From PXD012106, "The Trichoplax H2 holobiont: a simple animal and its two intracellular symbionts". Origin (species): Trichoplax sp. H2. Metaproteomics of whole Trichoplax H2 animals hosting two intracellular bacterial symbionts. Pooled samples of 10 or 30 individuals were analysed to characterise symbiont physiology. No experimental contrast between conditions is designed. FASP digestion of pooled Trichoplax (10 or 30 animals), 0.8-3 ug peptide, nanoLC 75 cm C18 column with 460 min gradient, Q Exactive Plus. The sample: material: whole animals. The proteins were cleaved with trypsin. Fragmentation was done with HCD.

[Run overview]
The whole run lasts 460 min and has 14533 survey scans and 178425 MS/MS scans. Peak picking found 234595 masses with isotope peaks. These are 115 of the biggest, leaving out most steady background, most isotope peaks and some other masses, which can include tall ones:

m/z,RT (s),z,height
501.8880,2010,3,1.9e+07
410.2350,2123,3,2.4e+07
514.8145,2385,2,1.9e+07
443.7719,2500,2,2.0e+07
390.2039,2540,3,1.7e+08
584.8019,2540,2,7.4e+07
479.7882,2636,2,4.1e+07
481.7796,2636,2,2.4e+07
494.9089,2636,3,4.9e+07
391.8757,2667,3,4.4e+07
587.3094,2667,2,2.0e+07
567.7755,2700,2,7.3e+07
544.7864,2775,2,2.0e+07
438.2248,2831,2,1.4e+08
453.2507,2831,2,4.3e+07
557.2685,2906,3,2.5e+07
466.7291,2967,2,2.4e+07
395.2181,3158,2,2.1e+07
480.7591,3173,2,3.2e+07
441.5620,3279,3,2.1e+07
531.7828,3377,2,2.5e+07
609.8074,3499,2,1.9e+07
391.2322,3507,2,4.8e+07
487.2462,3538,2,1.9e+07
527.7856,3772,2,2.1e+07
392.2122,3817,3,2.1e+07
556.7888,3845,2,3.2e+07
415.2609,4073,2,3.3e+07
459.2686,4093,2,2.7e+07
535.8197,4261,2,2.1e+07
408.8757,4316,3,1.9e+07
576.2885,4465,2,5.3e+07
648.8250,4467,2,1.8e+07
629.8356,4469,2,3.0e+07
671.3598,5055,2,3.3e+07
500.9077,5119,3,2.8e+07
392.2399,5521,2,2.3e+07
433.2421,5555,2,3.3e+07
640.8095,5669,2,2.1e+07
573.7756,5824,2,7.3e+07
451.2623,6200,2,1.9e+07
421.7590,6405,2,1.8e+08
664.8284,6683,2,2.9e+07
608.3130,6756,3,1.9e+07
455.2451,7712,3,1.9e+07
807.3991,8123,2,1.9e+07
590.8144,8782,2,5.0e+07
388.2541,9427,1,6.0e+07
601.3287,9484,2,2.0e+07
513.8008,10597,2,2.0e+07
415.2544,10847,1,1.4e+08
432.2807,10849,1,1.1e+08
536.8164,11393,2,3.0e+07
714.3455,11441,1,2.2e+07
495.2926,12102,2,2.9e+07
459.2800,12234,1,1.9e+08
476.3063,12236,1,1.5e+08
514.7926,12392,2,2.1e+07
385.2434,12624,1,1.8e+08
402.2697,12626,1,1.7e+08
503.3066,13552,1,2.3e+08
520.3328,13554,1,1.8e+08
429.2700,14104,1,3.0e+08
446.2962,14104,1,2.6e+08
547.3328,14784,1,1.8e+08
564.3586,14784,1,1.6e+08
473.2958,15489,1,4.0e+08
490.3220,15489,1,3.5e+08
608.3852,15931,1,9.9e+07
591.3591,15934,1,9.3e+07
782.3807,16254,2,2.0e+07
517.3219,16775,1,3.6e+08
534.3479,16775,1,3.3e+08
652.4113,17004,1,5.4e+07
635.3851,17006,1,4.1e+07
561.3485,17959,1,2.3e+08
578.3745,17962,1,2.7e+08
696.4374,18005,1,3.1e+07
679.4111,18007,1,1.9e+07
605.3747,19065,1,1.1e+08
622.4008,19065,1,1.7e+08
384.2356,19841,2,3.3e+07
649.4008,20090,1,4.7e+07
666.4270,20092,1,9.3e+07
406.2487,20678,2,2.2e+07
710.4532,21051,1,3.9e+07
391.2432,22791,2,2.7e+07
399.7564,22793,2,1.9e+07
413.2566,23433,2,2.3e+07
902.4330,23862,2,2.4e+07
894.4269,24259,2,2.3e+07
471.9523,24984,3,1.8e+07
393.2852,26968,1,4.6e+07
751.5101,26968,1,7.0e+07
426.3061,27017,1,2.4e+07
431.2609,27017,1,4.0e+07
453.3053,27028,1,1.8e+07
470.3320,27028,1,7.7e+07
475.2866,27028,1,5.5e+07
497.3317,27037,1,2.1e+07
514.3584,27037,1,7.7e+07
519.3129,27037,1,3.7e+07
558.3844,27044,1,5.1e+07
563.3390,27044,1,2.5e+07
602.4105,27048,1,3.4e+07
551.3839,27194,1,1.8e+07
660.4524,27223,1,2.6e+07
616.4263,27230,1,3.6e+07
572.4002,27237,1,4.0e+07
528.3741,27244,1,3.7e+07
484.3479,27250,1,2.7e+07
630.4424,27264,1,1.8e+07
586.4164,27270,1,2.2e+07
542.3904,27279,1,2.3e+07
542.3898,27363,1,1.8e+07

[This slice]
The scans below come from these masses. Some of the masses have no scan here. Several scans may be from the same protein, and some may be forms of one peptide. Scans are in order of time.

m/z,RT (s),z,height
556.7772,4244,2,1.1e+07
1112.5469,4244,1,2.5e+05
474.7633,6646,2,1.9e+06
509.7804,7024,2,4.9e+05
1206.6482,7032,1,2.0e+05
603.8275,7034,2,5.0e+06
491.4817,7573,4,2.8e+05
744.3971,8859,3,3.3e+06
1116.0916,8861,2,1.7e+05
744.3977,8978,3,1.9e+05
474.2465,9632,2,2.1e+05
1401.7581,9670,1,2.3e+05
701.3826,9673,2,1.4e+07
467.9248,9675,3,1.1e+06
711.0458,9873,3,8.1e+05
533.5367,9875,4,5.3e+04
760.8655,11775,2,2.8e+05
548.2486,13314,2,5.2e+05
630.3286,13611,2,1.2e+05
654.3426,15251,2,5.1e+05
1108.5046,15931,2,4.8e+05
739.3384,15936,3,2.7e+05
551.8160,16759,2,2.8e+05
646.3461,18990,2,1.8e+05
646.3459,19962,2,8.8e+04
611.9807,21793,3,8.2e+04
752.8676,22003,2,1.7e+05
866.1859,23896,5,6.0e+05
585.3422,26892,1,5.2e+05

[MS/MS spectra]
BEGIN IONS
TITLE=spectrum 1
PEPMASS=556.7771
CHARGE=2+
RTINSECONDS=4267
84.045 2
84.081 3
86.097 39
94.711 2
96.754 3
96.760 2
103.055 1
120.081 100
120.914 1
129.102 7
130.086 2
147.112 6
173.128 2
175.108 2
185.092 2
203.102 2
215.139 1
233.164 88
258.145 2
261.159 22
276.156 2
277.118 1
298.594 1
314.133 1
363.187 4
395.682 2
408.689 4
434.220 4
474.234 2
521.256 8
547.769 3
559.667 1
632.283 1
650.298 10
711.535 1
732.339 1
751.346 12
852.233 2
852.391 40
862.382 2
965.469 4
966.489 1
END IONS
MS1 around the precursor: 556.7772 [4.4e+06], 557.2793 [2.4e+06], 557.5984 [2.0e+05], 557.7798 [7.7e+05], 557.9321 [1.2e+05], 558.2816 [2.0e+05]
Assignment: FLTTESASEK - 99%
From: Aminopeptidase (TRIADDRAFT_36517, B3S7T8, Trichoplax adhaerens)
Explained peaks:
  84.045 imm. E-18
  84.081 imm. K-17
  86.097 imm. L/I
  120.081 imm. F
  129.102 y1-18
  130.086 y1-17
  147.112 y1
  175.108 int. TT-28
  185.092 int. TT-18
  203.102 int. TT
  215.139 int. LT
  233.164 a2
  258.145 y2-18
  261.159 b2
  276.156 y2
  363.187 y3
  434.220 y4
  474.234 y9-18^2
  521.256 y5
  547.769 p-18^2
  632.283 y6-18
  650.298 y6
  751.346 y7
  852.391 y8
  965.469 y9

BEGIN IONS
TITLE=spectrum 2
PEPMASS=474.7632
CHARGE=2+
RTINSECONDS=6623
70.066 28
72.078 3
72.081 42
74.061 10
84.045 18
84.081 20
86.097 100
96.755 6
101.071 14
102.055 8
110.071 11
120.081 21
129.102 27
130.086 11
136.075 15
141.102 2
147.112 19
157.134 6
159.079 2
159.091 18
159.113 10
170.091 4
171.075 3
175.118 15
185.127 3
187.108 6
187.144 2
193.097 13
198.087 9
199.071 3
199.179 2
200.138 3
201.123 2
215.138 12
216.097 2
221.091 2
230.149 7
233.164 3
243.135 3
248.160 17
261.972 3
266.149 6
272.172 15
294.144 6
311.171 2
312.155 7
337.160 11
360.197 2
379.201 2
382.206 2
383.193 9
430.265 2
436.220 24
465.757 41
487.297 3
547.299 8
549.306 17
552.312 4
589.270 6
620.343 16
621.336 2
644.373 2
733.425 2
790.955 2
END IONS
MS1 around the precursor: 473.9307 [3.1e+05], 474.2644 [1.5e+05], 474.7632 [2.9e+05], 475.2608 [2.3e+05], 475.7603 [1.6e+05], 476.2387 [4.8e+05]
Assignment: QSLALGMTK - 99%
From: Aminopeptidase (TRIADDRAFT_36517, B3S7T8, Trichoplax adhaerens)
Explained peaks:
  74.061 imm. T
  84.045 imm. Q-17
  84.081 imm. K-17
  86.097 imm. L/I
  101.071 a1
  129.102 y1-18
  130.086 y1-17
  147.112 y1
  157.134 int. LA-28
  185.127 int. LA
  198.087 b2-18
  199.071 b2-17
  201.123 int. SL
  216.097 b2
  230.149 y2-18
  248.160 y2
  266.149 y5-18^2
  311.171 b3-18
  312.155 b3-17
  379.201 y3
  382.206 b4-18
  383.193 b4-17
  436.220 y4
  465.757 p-18^2
  549.306 y5
  552.312 b6-18
  620.343 y6
  733.425 y7

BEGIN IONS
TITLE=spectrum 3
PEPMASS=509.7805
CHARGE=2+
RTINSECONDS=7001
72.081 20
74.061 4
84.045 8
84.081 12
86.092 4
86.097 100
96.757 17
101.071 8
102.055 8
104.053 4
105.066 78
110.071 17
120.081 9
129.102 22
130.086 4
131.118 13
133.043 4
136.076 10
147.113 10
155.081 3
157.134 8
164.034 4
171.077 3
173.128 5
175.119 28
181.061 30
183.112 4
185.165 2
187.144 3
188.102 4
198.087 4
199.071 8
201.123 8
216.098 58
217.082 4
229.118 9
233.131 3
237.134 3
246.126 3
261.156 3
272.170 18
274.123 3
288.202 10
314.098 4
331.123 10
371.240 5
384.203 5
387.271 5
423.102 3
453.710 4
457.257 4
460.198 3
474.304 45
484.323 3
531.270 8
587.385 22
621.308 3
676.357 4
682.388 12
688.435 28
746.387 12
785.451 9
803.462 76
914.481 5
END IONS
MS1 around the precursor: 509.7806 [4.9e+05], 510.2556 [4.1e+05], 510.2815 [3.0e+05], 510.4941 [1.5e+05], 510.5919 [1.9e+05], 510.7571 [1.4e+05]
Assignment: SQDTLSVIR - 99%
From: Aminopeptidase (TRIADDRAFT_36517, B3S7T8, Trichoplax adhaerens)
Explained peaks:
  72.081 imm. V
  74.061 imm. T
  84.045 imm. Q-17
  86.097 imm. L/I
  101.071 imm. Q
  173.128 int. LS-28
  175.119 y1
  183.112 int. LS-18
  188.102 a2
  198.087 b2-18
  199.071 b2-17
  201.123 int. LS
  216.098 b2
  217.082 int. DT
  288.202 y2
  314.098 b3-17
  331.123 b3
  387.271 y3
  457.257 y8-18^2
  474.304 y4
  587.385 y5
  688.435 y6
  785.451 y7-18
  803.462 y7

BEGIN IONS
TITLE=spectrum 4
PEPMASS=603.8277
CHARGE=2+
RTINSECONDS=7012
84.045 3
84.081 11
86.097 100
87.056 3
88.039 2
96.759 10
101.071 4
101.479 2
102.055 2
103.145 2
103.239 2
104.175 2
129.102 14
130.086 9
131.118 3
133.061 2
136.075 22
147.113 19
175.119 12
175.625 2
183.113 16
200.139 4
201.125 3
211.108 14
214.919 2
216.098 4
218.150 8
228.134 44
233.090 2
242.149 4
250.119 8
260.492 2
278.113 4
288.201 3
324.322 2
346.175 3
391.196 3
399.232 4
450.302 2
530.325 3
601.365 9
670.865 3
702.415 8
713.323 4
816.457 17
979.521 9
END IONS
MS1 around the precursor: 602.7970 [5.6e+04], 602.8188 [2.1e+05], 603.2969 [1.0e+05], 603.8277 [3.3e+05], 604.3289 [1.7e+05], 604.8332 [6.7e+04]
Assignment: LNYNTAIQAAK - 99%
From: Aminopeptidase (TRIADDRAFT_36517, B3S7T8, Trichoplax adhaerens)
Explained peaks:
  84.045 imm. Q-17
  84.081 imm. K-17
  86.097 imm. L/I
  87.056 imm. N
  101.071 imm. Q
  129.102 y1-18
  130.086 y1-17
  136.075 imm. Y
  147.113 y1
  200.139 a2
  201.125 y2-17
  211.108 b2-17
  216.098 int. NT
  218.150 y2
  228.134 b2
  242.149 int. IQ
  250.119 int. NY-28
  278.113 int. NY
  391.196 b3
  399.232 y4-18
  530.325 y5
  601.365 y6
  702.415 y7
  816.457 y8
  979.521 y9

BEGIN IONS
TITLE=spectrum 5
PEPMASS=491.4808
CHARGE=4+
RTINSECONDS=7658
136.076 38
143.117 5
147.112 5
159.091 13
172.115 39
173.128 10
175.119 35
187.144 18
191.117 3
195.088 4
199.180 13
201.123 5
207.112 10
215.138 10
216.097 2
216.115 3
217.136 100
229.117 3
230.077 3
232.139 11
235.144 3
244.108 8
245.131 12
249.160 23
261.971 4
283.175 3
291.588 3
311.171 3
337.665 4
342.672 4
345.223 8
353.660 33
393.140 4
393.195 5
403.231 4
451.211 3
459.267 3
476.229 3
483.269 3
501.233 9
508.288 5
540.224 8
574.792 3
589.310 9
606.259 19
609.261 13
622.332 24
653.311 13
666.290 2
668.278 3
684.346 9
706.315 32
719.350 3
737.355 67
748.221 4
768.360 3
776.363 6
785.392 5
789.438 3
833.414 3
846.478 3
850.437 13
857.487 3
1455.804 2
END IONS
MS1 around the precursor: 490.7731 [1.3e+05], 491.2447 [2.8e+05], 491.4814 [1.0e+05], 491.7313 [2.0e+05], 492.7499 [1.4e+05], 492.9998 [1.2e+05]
Assignment: GRYNDLGWTDTGSHLDR - 99%
From: Aminopeptidase (TRIADDRAFT_36517, B3S7T8, Trichoplax adhaerens)
Explained peaks:
  136.076 imm. Y
  159.091 imm. W
  175.119 y1
  342.672 y6^2
  393.140 int. YND
  393.195 y7^2
  403.231 y3
  501.233 y9^2
  606.259 b5
  684.346 y6
  719.350 b6
  768.360 y7-17
  776.363 b7
  785.392 y7

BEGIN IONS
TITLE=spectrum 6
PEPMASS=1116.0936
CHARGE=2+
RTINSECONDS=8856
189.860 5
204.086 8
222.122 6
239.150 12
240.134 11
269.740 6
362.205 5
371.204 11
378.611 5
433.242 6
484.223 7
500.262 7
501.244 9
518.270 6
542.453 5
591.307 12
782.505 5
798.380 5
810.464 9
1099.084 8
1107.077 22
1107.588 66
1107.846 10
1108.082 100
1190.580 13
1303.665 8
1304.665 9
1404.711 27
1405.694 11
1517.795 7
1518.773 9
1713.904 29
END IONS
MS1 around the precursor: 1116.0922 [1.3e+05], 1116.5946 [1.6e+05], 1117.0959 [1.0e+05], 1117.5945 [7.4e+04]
Assignment: QKNFPVITITNQGAQGTASQK - 90%
From: Aminopeptidase (TRIADDRAFT_36517, B3S7T8, Trichoplax adhaerens)
Explained peaks:
  239.150 b2-18
  240.134 b2-17
  362.205 y3
  371.204 b3
  433.242 y4
  500.262 b4-18
  501.244 b4-17
  518.270 b4
  591.307 y6
  1107.588 p-17^2
  1108.082 p-17^2 iso1
  1190.580 y12
  1303.665 y13
  1304.665 y13 iso1
  1404.711 y14
  1517.795 y15
  1713.904 y17

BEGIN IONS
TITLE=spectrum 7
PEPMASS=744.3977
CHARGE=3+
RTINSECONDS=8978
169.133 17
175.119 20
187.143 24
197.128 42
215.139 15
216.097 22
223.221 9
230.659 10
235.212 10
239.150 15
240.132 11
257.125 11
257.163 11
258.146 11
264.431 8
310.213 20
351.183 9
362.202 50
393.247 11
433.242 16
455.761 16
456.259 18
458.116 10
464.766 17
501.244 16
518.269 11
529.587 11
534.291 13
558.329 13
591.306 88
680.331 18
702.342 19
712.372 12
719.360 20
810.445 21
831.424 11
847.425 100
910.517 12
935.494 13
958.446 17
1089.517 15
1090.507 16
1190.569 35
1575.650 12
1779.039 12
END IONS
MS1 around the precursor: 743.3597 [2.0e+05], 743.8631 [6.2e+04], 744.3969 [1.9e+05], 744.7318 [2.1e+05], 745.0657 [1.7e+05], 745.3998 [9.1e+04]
The same neutral mass as scan 6, in a different charge state, but 2 min later. Shared peaks include that scan's b4, y3, y4, y6 and y12.
Assignment: QKNFPVITITNQGAQGTASQK - 99%
From: Aminopeptidase (TRIADDRAFT_36517, B3S7T8, Trichoplax adhaerens)
Explained peaks:
  169.133 int. PV-28
  187.143 int. IT-28
  197.128 int. PV
  215.139 int. IT
  216.097 int. TN
  239.150 b2-18
  240.132 b2-17
  257.125 int. QGA
  257.163 b2
  258.146 y2-17
  310.213 int. PVI
  351.183 y7-18^2
  362.202 y3
  433.242 y4
  455.761 b8-18^2
  456.259 b8-17^2
  464.766 b8^2
  501.244 b4-17
  518.269 b4
  534.291 y5
  591.306 y6
  702.342 y7-17
  719.360 y7
  810.445 b7-17
  847.425 y9
  910.517 b8-18
  935.494 b18^2
  958.446 y10-17
  1089.517 y11
  1190.569 y12

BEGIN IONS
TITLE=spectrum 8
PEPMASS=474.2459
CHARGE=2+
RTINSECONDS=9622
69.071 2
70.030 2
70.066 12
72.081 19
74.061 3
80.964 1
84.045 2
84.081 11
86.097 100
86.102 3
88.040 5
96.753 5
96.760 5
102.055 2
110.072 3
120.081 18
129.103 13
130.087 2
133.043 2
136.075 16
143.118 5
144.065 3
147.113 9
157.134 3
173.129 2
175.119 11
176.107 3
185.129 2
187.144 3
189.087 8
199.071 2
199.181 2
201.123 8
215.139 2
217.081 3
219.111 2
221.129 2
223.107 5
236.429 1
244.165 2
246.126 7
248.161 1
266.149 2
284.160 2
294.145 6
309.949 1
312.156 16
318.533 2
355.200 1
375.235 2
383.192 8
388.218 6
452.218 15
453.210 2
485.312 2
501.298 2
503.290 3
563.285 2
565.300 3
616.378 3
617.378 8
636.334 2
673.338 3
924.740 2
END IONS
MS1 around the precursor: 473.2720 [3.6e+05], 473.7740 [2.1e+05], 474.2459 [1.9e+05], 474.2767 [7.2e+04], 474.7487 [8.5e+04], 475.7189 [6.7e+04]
Assignment: (pyro)-QSLALGM(ox)TK - 99%
From: Aminopeptidase (TRIADDRAFT_36517, B3S7T8, Trichoplax adhaerens)
Explained peaks:
  74.061 imm. T
  84.045 a1
  84.081 imm. K-17
  86.097 imm. L/I
  129.103 y1-18
  130.087 y1-17
  147.113 y1
  157.134 int. LA-28
  173.129 int. SL-28
  185.129 int. LA
  199.071 b2
  201.123 int. SL
  248.161 y2
  284.160 a3
  294.145 b3-18
  312.156 b3
  355.200 a4
  383.192 b4
  388.218 y4-64
  452.218 y4
  565.300 y5
  636.334 y6

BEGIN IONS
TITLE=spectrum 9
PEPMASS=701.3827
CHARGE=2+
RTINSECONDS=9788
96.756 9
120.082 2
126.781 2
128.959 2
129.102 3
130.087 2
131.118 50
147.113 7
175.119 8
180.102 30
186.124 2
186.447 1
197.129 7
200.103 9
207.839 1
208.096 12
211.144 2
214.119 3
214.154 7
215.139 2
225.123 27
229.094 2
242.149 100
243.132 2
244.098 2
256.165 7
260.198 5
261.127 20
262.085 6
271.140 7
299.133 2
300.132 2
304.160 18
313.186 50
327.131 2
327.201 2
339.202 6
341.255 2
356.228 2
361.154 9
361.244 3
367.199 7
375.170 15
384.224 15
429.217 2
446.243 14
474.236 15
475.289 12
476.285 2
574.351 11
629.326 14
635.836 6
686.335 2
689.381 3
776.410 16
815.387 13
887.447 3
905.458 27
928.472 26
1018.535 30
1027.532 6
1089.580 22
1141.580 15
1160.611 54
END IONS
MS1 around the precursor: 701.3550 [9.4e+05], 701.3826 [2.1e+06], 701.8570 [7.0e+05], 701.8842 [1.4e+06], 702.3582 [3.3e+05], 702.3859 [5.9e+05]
Assignment: LQAALESDVNTLK - 99%
From: Aminopeptidase (TRIADDRAFT_36517, B3S7T8, Trichoplax adhaerens)
Explained peaks:
  129.102 y1-18
  130.087 y1-17
  147.113 y1
  186.124 int. VN-28
  197.129 int. TL-18
  200.103 int. QA
  214.119 int. VN
  214.154 a2
  215.139 int. TL
  225.123 b2-17
  242.149 b2
  243.132 int. LE
  256.165 int. AAL
  260.198 y2
  271.140 int. QAA
  313.186 b3
  356.228 a4
  361.244 y3
  367.199 b4-17
  384.224 b4
  475.289 y4
  574.351 y5
  635.836 y12-18^2
  689.381 y6
  776.410 y7
  887.447 y8-18
  905.458 y8
  1018.535 y9
  1089.580 y10
  1160.611 y11

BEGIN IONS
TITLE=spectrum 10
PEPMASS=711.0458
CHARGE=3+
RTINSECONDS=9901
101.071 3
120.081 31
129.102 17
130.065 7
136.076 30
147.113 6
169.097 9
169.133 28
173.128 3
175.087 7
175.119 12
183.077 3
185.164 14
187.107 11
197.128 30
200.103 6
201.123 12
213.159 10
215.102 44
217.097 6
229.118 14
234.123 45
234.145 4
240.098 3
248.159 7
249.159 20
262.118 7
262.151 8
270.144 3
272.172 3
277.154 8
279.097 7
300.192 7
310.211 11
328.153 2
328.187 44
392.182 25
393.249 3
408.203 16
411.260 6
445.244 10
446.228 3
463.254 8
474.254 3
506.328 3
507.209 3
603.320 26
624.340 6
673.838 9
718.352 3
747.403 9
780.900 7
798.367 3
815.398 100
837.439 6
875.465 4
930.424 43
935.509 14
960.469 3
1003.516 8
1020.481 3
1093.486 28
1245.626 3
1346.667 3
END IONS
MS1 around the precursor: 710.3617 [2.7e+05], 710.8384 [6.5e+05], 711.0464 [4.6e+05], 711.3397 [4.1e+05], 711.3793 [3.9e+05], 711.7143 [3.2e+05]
Assignment: NFPVITITNQGAQGTASQKR - 90%
From: Aminopeptidase (TRIADDRAFT_36517, B3S7T8, Trichoplax adhaerens)
Explained peaks:
  101.071 imm. Q
  120.081 imm. F
  175.119 y1
  234.123 a2
  262.118 b2
  673.838 y13^2
  747.403 y7
  780.900 y15^2
  837.439 y16^2
  875.465 y8
  935.509 y18^2
  1003.516 y10
  1245.626 y12
  1346.667 y13

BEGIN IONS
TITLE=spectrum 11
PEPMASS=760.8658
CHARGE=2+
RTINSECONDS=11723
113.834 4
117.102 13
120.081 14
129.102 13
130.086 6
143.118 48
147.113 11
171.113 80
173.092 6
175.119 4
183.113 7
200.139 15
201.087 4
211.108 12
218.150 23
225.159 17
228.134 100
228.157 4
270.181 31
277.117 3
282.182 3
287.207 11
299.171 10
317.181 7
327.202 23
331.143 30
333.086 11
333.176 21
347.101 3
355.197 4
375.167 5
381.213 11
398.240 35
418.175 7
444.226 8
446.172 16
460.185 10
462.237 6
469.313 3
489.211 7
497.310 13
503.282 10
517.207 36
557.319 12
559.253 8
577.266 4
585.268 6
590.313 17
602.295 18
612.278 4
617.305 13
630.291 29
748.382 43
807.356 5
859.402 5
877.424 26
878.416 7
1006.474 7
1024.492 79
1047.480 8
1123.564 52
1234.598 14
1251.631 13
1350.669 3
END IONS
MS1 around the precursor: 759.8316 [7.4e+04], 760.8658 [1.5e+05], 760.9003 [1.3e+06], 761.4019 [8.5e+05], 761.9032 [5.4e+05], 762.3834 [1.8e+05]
Assignment: INM(ox)VEVM(ox)DPWVR - 90%
From: Aminopeptidase (TRIADDRAFT_36517, B3S7T8, Trichoplax adhaerens)
Explained peaks:
  175.119 y1
  200.139 a2
  211.108 b2-17
  228.134 b2
  375.167 b3
  557.319 y4
  585.268 b5-18
  1047.480 y8
Likely also present: AVVQVFEGTSGIDAK [z=2] - y1 147.113, b2 171.113, y2 218.150, b3 270.181, y3 333.176, b4 398.240, b5 497.310, y5 503.282, y6 590.313, y8 748.382, y9 877.424, y10 1024.492, y11 1123.564

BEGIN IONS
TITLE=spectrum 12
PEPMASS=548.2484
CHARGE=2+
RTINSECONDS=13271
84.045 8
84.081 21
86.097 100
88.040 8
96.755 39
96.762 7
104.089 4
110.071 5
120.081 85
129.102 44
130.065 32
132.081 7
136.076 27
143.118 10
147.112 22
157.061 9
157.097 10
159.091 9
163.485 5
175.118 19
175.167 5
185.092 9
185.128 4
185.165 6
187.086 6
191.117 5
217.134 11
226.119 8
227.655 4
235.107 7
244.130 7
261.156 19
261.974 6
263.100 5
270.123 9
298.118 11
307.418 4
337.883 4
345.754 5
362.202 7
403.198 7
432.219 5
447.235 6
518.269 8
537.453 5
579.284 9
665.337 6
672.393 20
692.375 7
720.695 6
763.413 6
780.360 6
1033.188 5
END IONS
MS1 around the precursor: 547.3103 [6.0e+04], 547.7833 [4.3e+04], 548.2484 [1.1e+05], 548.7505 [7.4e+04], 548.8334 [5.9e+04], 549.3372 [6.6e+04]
Assignment: EWDFAWNK - 99%
From: Aminopeptidase (TRIADDRAFT_36517, B3S7T8, Trichoplax adhaerens)
Explained peaks:
  84.045 imm. E-18
  84.081 imm. K-17
  88.040 imm. D
  120.081 imm. F
  129.102 y1-18
  147.112 y1
  159.091 imm. W
  244.130 y2-17
  261.156 y2
  298.118 b2-18
  447.235 y3
  518.269 y4
  665.337 y5
  780.360 y6

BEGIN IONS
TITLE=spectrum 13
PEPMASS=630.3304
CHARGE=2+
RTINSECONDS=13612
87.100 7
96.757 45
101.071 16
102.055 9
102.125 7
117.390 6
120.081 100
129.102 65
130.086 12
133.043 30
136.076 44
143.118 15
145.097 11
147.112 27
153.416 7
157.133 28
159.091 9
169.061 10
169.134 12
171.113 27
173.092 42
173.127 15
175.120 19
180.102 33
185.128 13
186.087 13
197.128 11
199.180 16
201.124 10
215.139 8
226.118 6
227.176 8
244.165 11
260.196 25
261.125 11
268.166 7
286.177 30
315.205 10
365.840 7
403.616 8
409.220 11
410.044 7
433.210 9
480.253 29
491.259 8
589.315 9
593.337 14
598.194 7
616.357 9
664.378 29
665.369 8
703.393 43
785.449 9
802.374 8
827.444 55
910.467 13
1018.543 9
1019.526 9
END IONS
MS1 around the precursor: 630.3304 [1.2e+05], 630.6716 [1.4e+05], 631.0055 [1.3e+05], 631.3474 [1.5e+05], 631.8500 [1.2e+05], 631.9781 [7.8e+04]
Assignment: TALM(ox)YALAFSR - 90%
From: Aminopeptidase (TRIADDRAFT_36517, B3S7T8, Trichoplax adhaerens)
Explained peaks:
  120.081 imm. F
  136.076 imm. Y
  145.097 a2
  173.092 b2
  175.120 y1
  268.166 b3-18
  286.177 b3
  409.220 y3
  433.210 b4
  480.253 y4
  593.337 y5
  664.378 y6
  827.444 y7

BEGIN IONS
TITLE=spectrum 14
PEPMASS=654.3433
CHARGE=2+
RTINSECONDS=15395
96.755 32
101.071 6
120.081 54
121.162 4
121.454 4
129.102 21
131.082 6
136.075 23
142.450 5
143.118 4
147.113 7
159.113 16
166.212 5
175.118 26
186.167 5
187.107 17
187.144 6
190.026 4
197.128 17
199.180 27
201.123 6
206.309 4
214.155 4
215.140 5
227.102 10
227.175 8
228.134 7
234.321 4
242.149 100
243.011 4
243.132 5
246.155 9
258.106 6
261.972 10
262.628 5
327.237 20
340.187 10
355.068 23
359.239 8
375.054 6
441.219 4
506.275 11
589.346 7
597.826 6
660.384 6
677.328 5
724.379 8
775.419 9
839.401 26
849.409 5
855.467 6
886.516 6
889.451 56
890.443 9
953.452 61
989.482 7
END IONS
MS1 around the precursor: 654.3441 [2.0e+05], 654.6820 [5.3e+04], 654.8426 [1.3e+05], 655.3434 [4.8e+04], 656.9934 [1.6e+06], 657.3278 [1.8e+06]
Assignment: AGLINDAFM(ox)LAR - 99%
From: Aminopeptidase (TRIADDRAFT_36517, B3S7T8, Trichoplax adhaerens)
Explained peaks:
  101.071 a2
  120.081 imm. F
  175.118 y1
  199.180 int. LI-28
  214.155 a3
  227.175 int. LI
  228.134 int. IN
  242.149 b3
  246.155 y2
  359.239 y3
  506.275 y4
  589.346 y5-64
  660.384 y6-64
  724.379 y6
  839.401 y7
  889.451 y8-64
  953.452 y8

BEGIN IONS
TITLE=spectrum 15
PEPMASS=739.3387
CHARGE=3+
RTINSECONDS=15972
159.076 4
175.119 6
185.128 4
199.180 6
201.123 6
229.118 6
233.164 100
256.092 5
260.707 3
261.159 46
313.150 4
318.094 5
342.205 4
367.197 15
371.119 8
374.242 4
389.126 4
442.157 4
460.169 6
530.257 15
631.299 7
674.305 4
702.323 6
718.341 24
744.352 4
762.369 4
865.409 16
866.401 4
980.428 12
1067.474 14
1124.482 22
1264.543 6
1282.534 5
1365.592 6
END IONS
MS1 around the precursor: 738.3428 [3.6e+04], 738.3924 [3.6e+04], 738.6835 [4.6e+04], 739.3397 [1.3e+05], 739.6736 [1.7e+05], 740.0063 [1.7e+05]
Assignment: FLIDDSAATGTGSDFSTYGYK - 99%
From: Aminopeptidase (TRIADDRAFT_36517, B3S7T8, Trichoplax adhaerens)
Explained peaks:
  159.076 int. SA
  201.123 int. ID-28
  229.118 int. ID
  233.164 a2
  261.159 b2
  318.094 int. DDS
  367.197 y3
  374.242 b3
  389.126 int. DDSA
  530.257 y4
  631.299 y5
  718.341 y6
  744.352 b7-18
  762.369 b7
  865.409 y7
  980.428 y8
  1067.474 y9
  1124.482 y10
  1264.543 y12-18
  1282.534 y12
  1365.592 y13-18

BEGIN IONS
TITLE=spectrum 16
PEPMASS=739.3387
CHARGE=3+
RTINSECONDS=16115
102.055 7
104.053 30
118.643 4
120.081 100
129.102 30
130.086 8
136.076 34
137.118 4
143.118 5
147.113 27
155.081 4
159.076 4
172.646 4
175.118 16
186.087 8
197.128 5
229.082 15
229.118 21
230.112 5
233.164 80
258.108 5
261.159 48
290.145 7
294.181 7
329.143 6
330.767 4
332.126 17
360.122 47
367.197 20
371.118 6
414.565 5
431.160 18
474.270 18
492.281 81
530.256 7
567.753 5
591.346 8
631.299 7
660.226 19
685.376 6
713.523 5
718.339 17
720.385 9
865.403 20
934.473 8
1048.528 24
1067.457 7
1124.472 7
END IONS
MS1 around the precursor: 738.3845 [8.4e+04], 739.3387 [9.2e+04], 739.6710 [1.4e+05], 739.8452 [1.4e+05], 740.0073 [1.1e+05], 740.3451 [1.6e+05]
The same precursor as scan 15, but 2 min later. Shared peaks include that scan's b2, y3, y4, y5, y6, y7, y9 and y10.
Assignment: FLIDDSAATGTGSDFSTYGYK - 90%
From: Aminopeptidase (TRIADDRAFT_36517, B3S7T8, Trichoplax adhaerens)
Explained peaks:
  120.081 imm. F
  129.102 y1-18
  130.086 y1-17
  136.076 imm. Y
  147.113 y1
  159.076 int. SA
  229.118 int. ID
  230.112 int. SAA
  233.164 a2
  261.159 b2
  367.197 y3
  530.256 y4
  631.299 y5
  718.339 y6
  865.403 y7
  1067.457 y9
  1124.472 y10

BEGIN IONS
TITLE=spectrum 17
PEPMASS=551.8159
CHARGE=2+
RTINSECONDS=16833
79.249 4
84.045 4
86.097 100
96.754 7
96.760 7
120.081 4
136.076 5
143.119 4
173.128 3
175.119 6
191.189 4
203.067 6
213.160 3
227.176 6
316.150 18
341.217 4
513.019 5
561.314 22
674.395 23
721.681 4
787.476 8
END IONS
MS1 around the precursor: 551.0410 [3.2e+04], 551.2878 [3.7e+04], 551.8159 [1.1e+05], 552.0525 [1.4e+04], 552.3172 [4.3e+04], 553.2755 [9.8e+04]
Assignment: SDILLWVTR - 99%
From: Aminopeptidase (TRIADDRAFT_36517, B3S7T8, Trichoplax adhaerens)
Explained peaks:
  86.097 imm. L/I
  175.119 y1
  203.067 b2
  227.176 int. IL
  316.150 b3
  561.314 y4
  674.395 y5
  787.476 y6

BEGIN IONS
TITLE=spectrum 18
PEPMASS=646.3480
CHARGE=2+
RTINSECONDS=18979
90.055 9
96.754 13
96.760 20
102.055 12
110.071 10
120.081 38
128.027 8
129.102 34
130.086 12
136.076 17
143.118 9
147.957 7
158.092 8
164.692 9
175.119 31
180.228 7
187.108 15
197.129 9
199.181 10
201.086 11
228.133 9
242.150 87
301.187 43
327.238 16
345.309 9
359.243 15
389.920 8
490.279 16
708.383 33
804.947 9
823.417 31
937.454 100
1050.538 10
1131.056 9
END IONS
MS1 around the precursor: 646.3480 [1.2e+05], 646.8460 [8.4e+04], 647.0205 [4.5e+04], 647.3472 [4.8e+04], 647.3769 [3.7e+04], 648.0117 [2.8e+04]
Relative to scan 14, the neutral mass is about 15.99 Da lighter. Recurring here: scan 14's b3, y1 and y3. Shifted by that mass: scan 14's y4 to 490.279, y6 to 708.383, y7 to 823.417, y8 to 937.454.
Assignment: AGLINDAFMLAR - 99%
From: Aminopeptidase (TRIADDRAFT_36517, B3S7T8, Trichoplax adhaerens)
Explained peaks:
  120.081 imm. F
  158.092 y1-17
  175.119 y1
  228.133 int. IN
  242.150 b3
  359.243 y3
  490.279 y4
  708.383 y6
  823.417 y7
  937.454 y8
  1050.538 y9

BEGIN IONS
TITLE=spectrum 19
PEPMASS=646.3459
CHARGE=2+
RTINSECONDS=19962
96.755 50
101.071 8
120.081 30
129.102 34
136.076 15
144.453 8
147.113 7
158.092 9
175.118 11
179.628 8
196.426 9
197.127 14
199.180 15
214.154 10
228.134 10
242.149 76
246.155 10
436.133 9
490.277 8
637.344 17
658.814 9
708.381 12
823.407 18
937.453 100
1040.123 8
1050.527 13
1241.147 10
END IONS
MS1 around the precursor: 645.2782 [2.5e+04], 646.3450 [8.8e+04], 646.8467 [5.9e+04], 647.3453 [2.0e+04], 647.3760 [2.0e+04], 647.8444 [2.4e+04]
Same precursor as scan 18, but 16 min later. Shared peaks include that scan's b3, y1, y4, y6, y7, y8 and y9.
Assignment: AGLINDAFMLAR - 99%
From: Aminopeptidase (TRIADDRAFT_36517, B3S7T8, Trichoplax adhaerens)
Explained peaks:
  101.071 a2
  120.081 imm. F
  158.092 y1-17
  175.118 y1
  214.154 a3
  228.134 int. IN
  242.149 b3
  246.155 y2
  490.277 y4
  637.344 y5
  708.381 y6
  823.407 y7
  937.453 y8
  1050.527 y9

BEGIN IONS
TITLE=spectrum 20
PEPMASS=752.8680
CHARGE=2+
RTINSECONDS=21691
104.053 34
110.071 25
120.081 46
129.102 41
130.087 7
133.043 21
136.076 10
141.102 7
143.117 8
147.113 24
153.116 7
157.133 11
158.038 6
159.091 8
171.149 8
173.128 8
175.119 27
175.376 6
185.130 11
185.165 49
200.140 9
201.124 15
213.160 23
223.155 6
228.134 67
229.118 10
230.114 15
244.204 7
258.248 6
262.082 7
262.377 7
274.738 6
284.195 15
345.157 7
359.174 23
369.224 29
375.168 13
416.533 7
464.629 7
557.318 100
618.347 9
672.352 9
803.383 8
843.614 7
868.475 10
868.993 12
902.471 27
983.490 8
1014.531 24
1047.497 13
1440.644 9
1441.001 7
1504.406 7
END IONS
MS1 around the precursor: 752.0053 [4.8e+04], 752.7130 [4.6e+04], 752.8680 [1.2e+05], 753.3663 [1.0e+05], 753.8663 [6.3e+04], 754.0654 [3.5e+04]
Compared with scan 11, this peptide measures about 16.00 Da lighter. Shared peaks include that scan's b2, y1, y4 and y8. Moved by the same mass: that scan's b3 to 359.174.
Assignment: INMVEVM(ox)DPWVR - 90%; INM(ox)VEVMDPWVR - 10%
Localization is not certain.
From: Aminopeptidase (TRIADDRAFT_36517, B3S7T8, Trichoplax adhaerens)
Explained peaks under the best match:
  104.053 imm. M
  159.091 imm. W
  175.119 y1
  200.140 a2
  228.134 b2
  345.157 int. NMV
  359.174 b3
  557.318 y4
  672.352 y5
  983.490 y8-64
  1047.497 y8

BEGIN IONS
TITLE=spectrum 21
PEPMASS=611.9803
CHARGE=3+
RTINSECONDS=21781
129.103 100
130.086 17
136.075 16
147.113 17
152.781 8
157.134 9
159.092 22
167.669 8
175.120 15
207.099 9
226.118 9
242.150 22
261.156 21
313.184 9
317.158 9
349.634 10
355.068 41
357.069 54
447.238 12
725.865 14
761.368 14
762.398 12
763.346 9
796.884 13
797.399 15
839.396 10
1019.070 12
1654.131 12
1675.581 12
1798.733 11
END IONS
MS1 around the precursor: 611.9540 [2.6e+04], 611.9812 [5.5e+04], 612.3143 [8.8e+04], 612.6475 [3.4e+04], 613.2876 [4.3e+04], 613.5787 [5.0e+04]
Against scan 12, this peptide measures about 738.44 Da heavier. Recurring here: scan 12's y1, y2 and y3.
Assignment: AGIAAGGLKEWDFAWNK - 90%
From: Aminopeptidase (TRIADDRAFT_36517, B3S7T8, Trichoplax adhaerens)
Explained peaks:
  129.103 y1-18
  130.086 y1-17
  147.113 y1
  159.092 imm. W
  242.150 b3
  261.156 y2
  313.184 b4
  447.238 y3
  725.865 y12^2
  761.368 y13^2
  763.346 y6-17
  796.884 y14^2

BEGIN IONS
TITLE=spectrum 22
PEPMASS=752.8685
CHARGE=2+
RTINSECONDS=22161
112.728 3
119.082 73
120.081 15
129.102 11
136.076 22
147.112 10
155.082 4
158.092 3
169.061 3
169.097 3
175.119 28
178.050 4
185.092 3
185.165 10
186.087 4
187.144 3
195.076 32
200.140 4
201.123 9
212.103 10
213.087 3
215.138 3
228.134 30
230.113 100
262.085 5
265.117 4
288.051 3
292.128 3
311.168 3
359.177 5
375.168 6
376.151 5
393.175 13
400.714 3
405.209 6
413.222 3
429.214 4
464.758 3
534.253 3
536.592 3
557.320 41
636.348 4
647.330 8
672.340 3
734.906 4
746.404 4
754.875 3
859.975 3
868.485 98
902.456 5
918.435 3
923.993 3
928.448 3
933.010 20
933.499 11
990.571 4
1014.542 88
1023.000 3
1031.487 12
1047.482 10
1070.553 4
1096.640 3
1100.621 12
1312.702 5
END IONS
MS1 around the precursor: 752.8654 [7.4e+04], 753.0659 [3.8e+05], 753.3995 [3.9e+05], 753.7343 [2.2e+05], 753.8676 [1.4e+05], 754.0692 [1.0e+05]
Same precursor as scan 20, but 8 min later. A modification may sit on another residue here, which would move the fragments between the two sites. The peaks in common include scan 20's b2, y1, y4 and y5.
Assignment: INM(ox)VEVMDPWVR - 95%
From: Aminopeptidase (TRIADDRAFT_36517, B3S7T8, Trichoplax adhaerens)
Explained peaks:
  158.092 y1-17
  175.119 y1
  200.140 a2
  228.134 b2
  375.168 b3
  557.320 y4
  672.340 y5
  902.456 y7
  1031.487 y8

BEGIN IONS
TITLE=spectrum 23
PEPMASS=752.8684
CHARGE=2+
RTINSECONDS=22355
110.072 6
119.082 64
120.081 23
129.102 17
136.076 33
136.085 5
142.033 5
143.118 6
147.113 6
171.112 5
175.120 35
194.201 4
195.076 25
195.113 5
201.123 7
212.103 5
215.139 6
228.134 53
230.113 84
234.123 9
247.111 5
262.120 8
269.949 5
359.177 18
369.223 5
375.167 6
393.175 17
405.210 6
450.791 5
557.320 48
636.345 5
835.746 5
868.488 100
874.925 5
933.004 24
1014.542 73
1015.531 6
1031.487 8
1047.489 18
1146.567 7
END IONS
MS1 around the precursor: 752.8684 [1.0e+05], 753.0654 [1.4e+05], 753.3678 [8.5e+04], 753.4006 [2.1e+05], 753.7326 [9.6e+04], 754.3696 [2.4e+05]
Same precursor as scan 22, but 3 min later. A modification may sit on another residue here, which would move the fragments between the two sites. The peaks in common include scan 22's b2, y1 and y4.
Assignment: INMVEVM(ox)DPWVR - 90%
From: Aminopeptidase (TRIADDRAFT_36517, B3S7T8, Trichoplax adhaerens)
Explained peaks:
  175.120 y1
  228.134 b2
  359.177 b3
  557.320 y4
  1047.489 y8
  1146.567 y9

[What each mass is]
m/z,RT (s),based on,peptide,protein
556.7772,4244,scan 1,FLTTESASEK,Aminopeptidase (B3S7T8)
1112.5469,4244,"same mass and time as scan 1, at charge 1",FLTTESASEK,Aminopeptidase (B3S7T8)
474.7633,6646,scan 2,QSLALGMTK,Aminopeptidase (B3S7T8)
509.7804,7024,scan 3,SQDTLSVIR,Aminopeptidase (B3S7T8)
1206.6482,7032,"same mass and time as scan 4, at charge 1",LNYNTAIQAAK,Aminopeptidase (B3S7T8)
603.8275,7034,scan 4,LNYNTAIQAAK,Aminopeptidase (B3S7T8)
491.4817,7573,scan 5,GRYNDLGWTDTGSHLDR,Aminopeptidase (B3S7T8)
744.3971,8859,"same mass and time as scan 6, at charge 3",QKNFPVITITNQGAQGTASQK,Aminopeptidase (B3S7T8)
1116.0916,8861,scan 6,QKNFPVITITNQGAQGTASQK,Aminopeptidase (B3S7T8)
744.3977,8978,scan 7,QKNFPVITITNQGAQGTASQK,Aminopeptidase (B3S7T8)
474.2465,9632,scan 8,(pyro)-QSLALGM(ox)TK,Aminopeptidase (B3S7T8)
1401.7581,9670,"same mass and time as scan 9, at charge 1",LQAALESDVNTLK,Aminopeptidase (B3S7T8)
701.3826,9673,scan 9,LQAALESDVNTLK,Aminopeptidase (B3S7T8)
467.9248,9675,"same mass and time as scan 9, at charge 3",LQAALESDVNTLK,Aminopeptidase (B3S7T8)
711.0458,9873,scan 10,NFPVITITNQGAQGTASQKR,Aminopeptidase (B3S7T8)
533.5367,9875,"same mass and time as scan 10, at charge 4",NFPVITITNQGAQGTASQKR,Aminopeptidase (B3S7T8)
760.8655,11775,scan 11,INM(ox)VEVM(ox)DPWVR,Aminopeptidase (B3S7T8)
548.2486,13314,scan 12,EWDFAWNK,Aminopeptidase (B3S7T8)
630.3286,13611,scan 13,TALM(ox)YALAFSR,Aminopeptidase (B3S7T8)
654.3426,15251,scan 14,AGLINDAFM(ox)LAR,Aminopeptidase (B3S7T8)
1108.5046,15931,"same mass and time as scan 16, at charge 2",FLIDDSAATGTGSDFSTYGYK,Aminopeptidase (B3S7T8)
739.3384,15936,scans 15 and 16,FLIDDSAATGTGSDFSTYGYK,Aminopeptidase (B3S7T8)
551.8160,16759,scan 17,SDILLWVTR,Aminopeptidase (B3S7T8)
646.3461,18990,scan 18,AGLINDAFMLAR,Aminopeptidase (B3S7T8)
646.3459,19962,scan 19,AGLINDAFMLAR,Aminopeptidase (B3S7T8)
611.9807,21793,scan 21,AGIAAGGLKEWDFAWNK,Aminopeptidase (B3S7T8)
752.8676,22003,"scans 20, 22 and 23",INM(ox)VEVMDPWVR,Aminopeptidase (B3S7T8)
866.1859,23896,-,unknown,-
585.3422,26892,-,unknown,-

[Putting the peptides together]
- Scans 1, 2, 3, 4, 5, 6, 7, 8, 9, 10, 11, 12, 13, 14, 15, 16, 17, 18, 19, 20, 21, 22 and 23: 15 peptides of Aminopeptidase (TRIADDRAFT_36517, B3S7T8, Trichoplax adhaerens). These scans cover residues 446-500, 558-570, 575-586, 592-600, 644-660, 664-683, 707-744 and 764-772 of its 874 residues.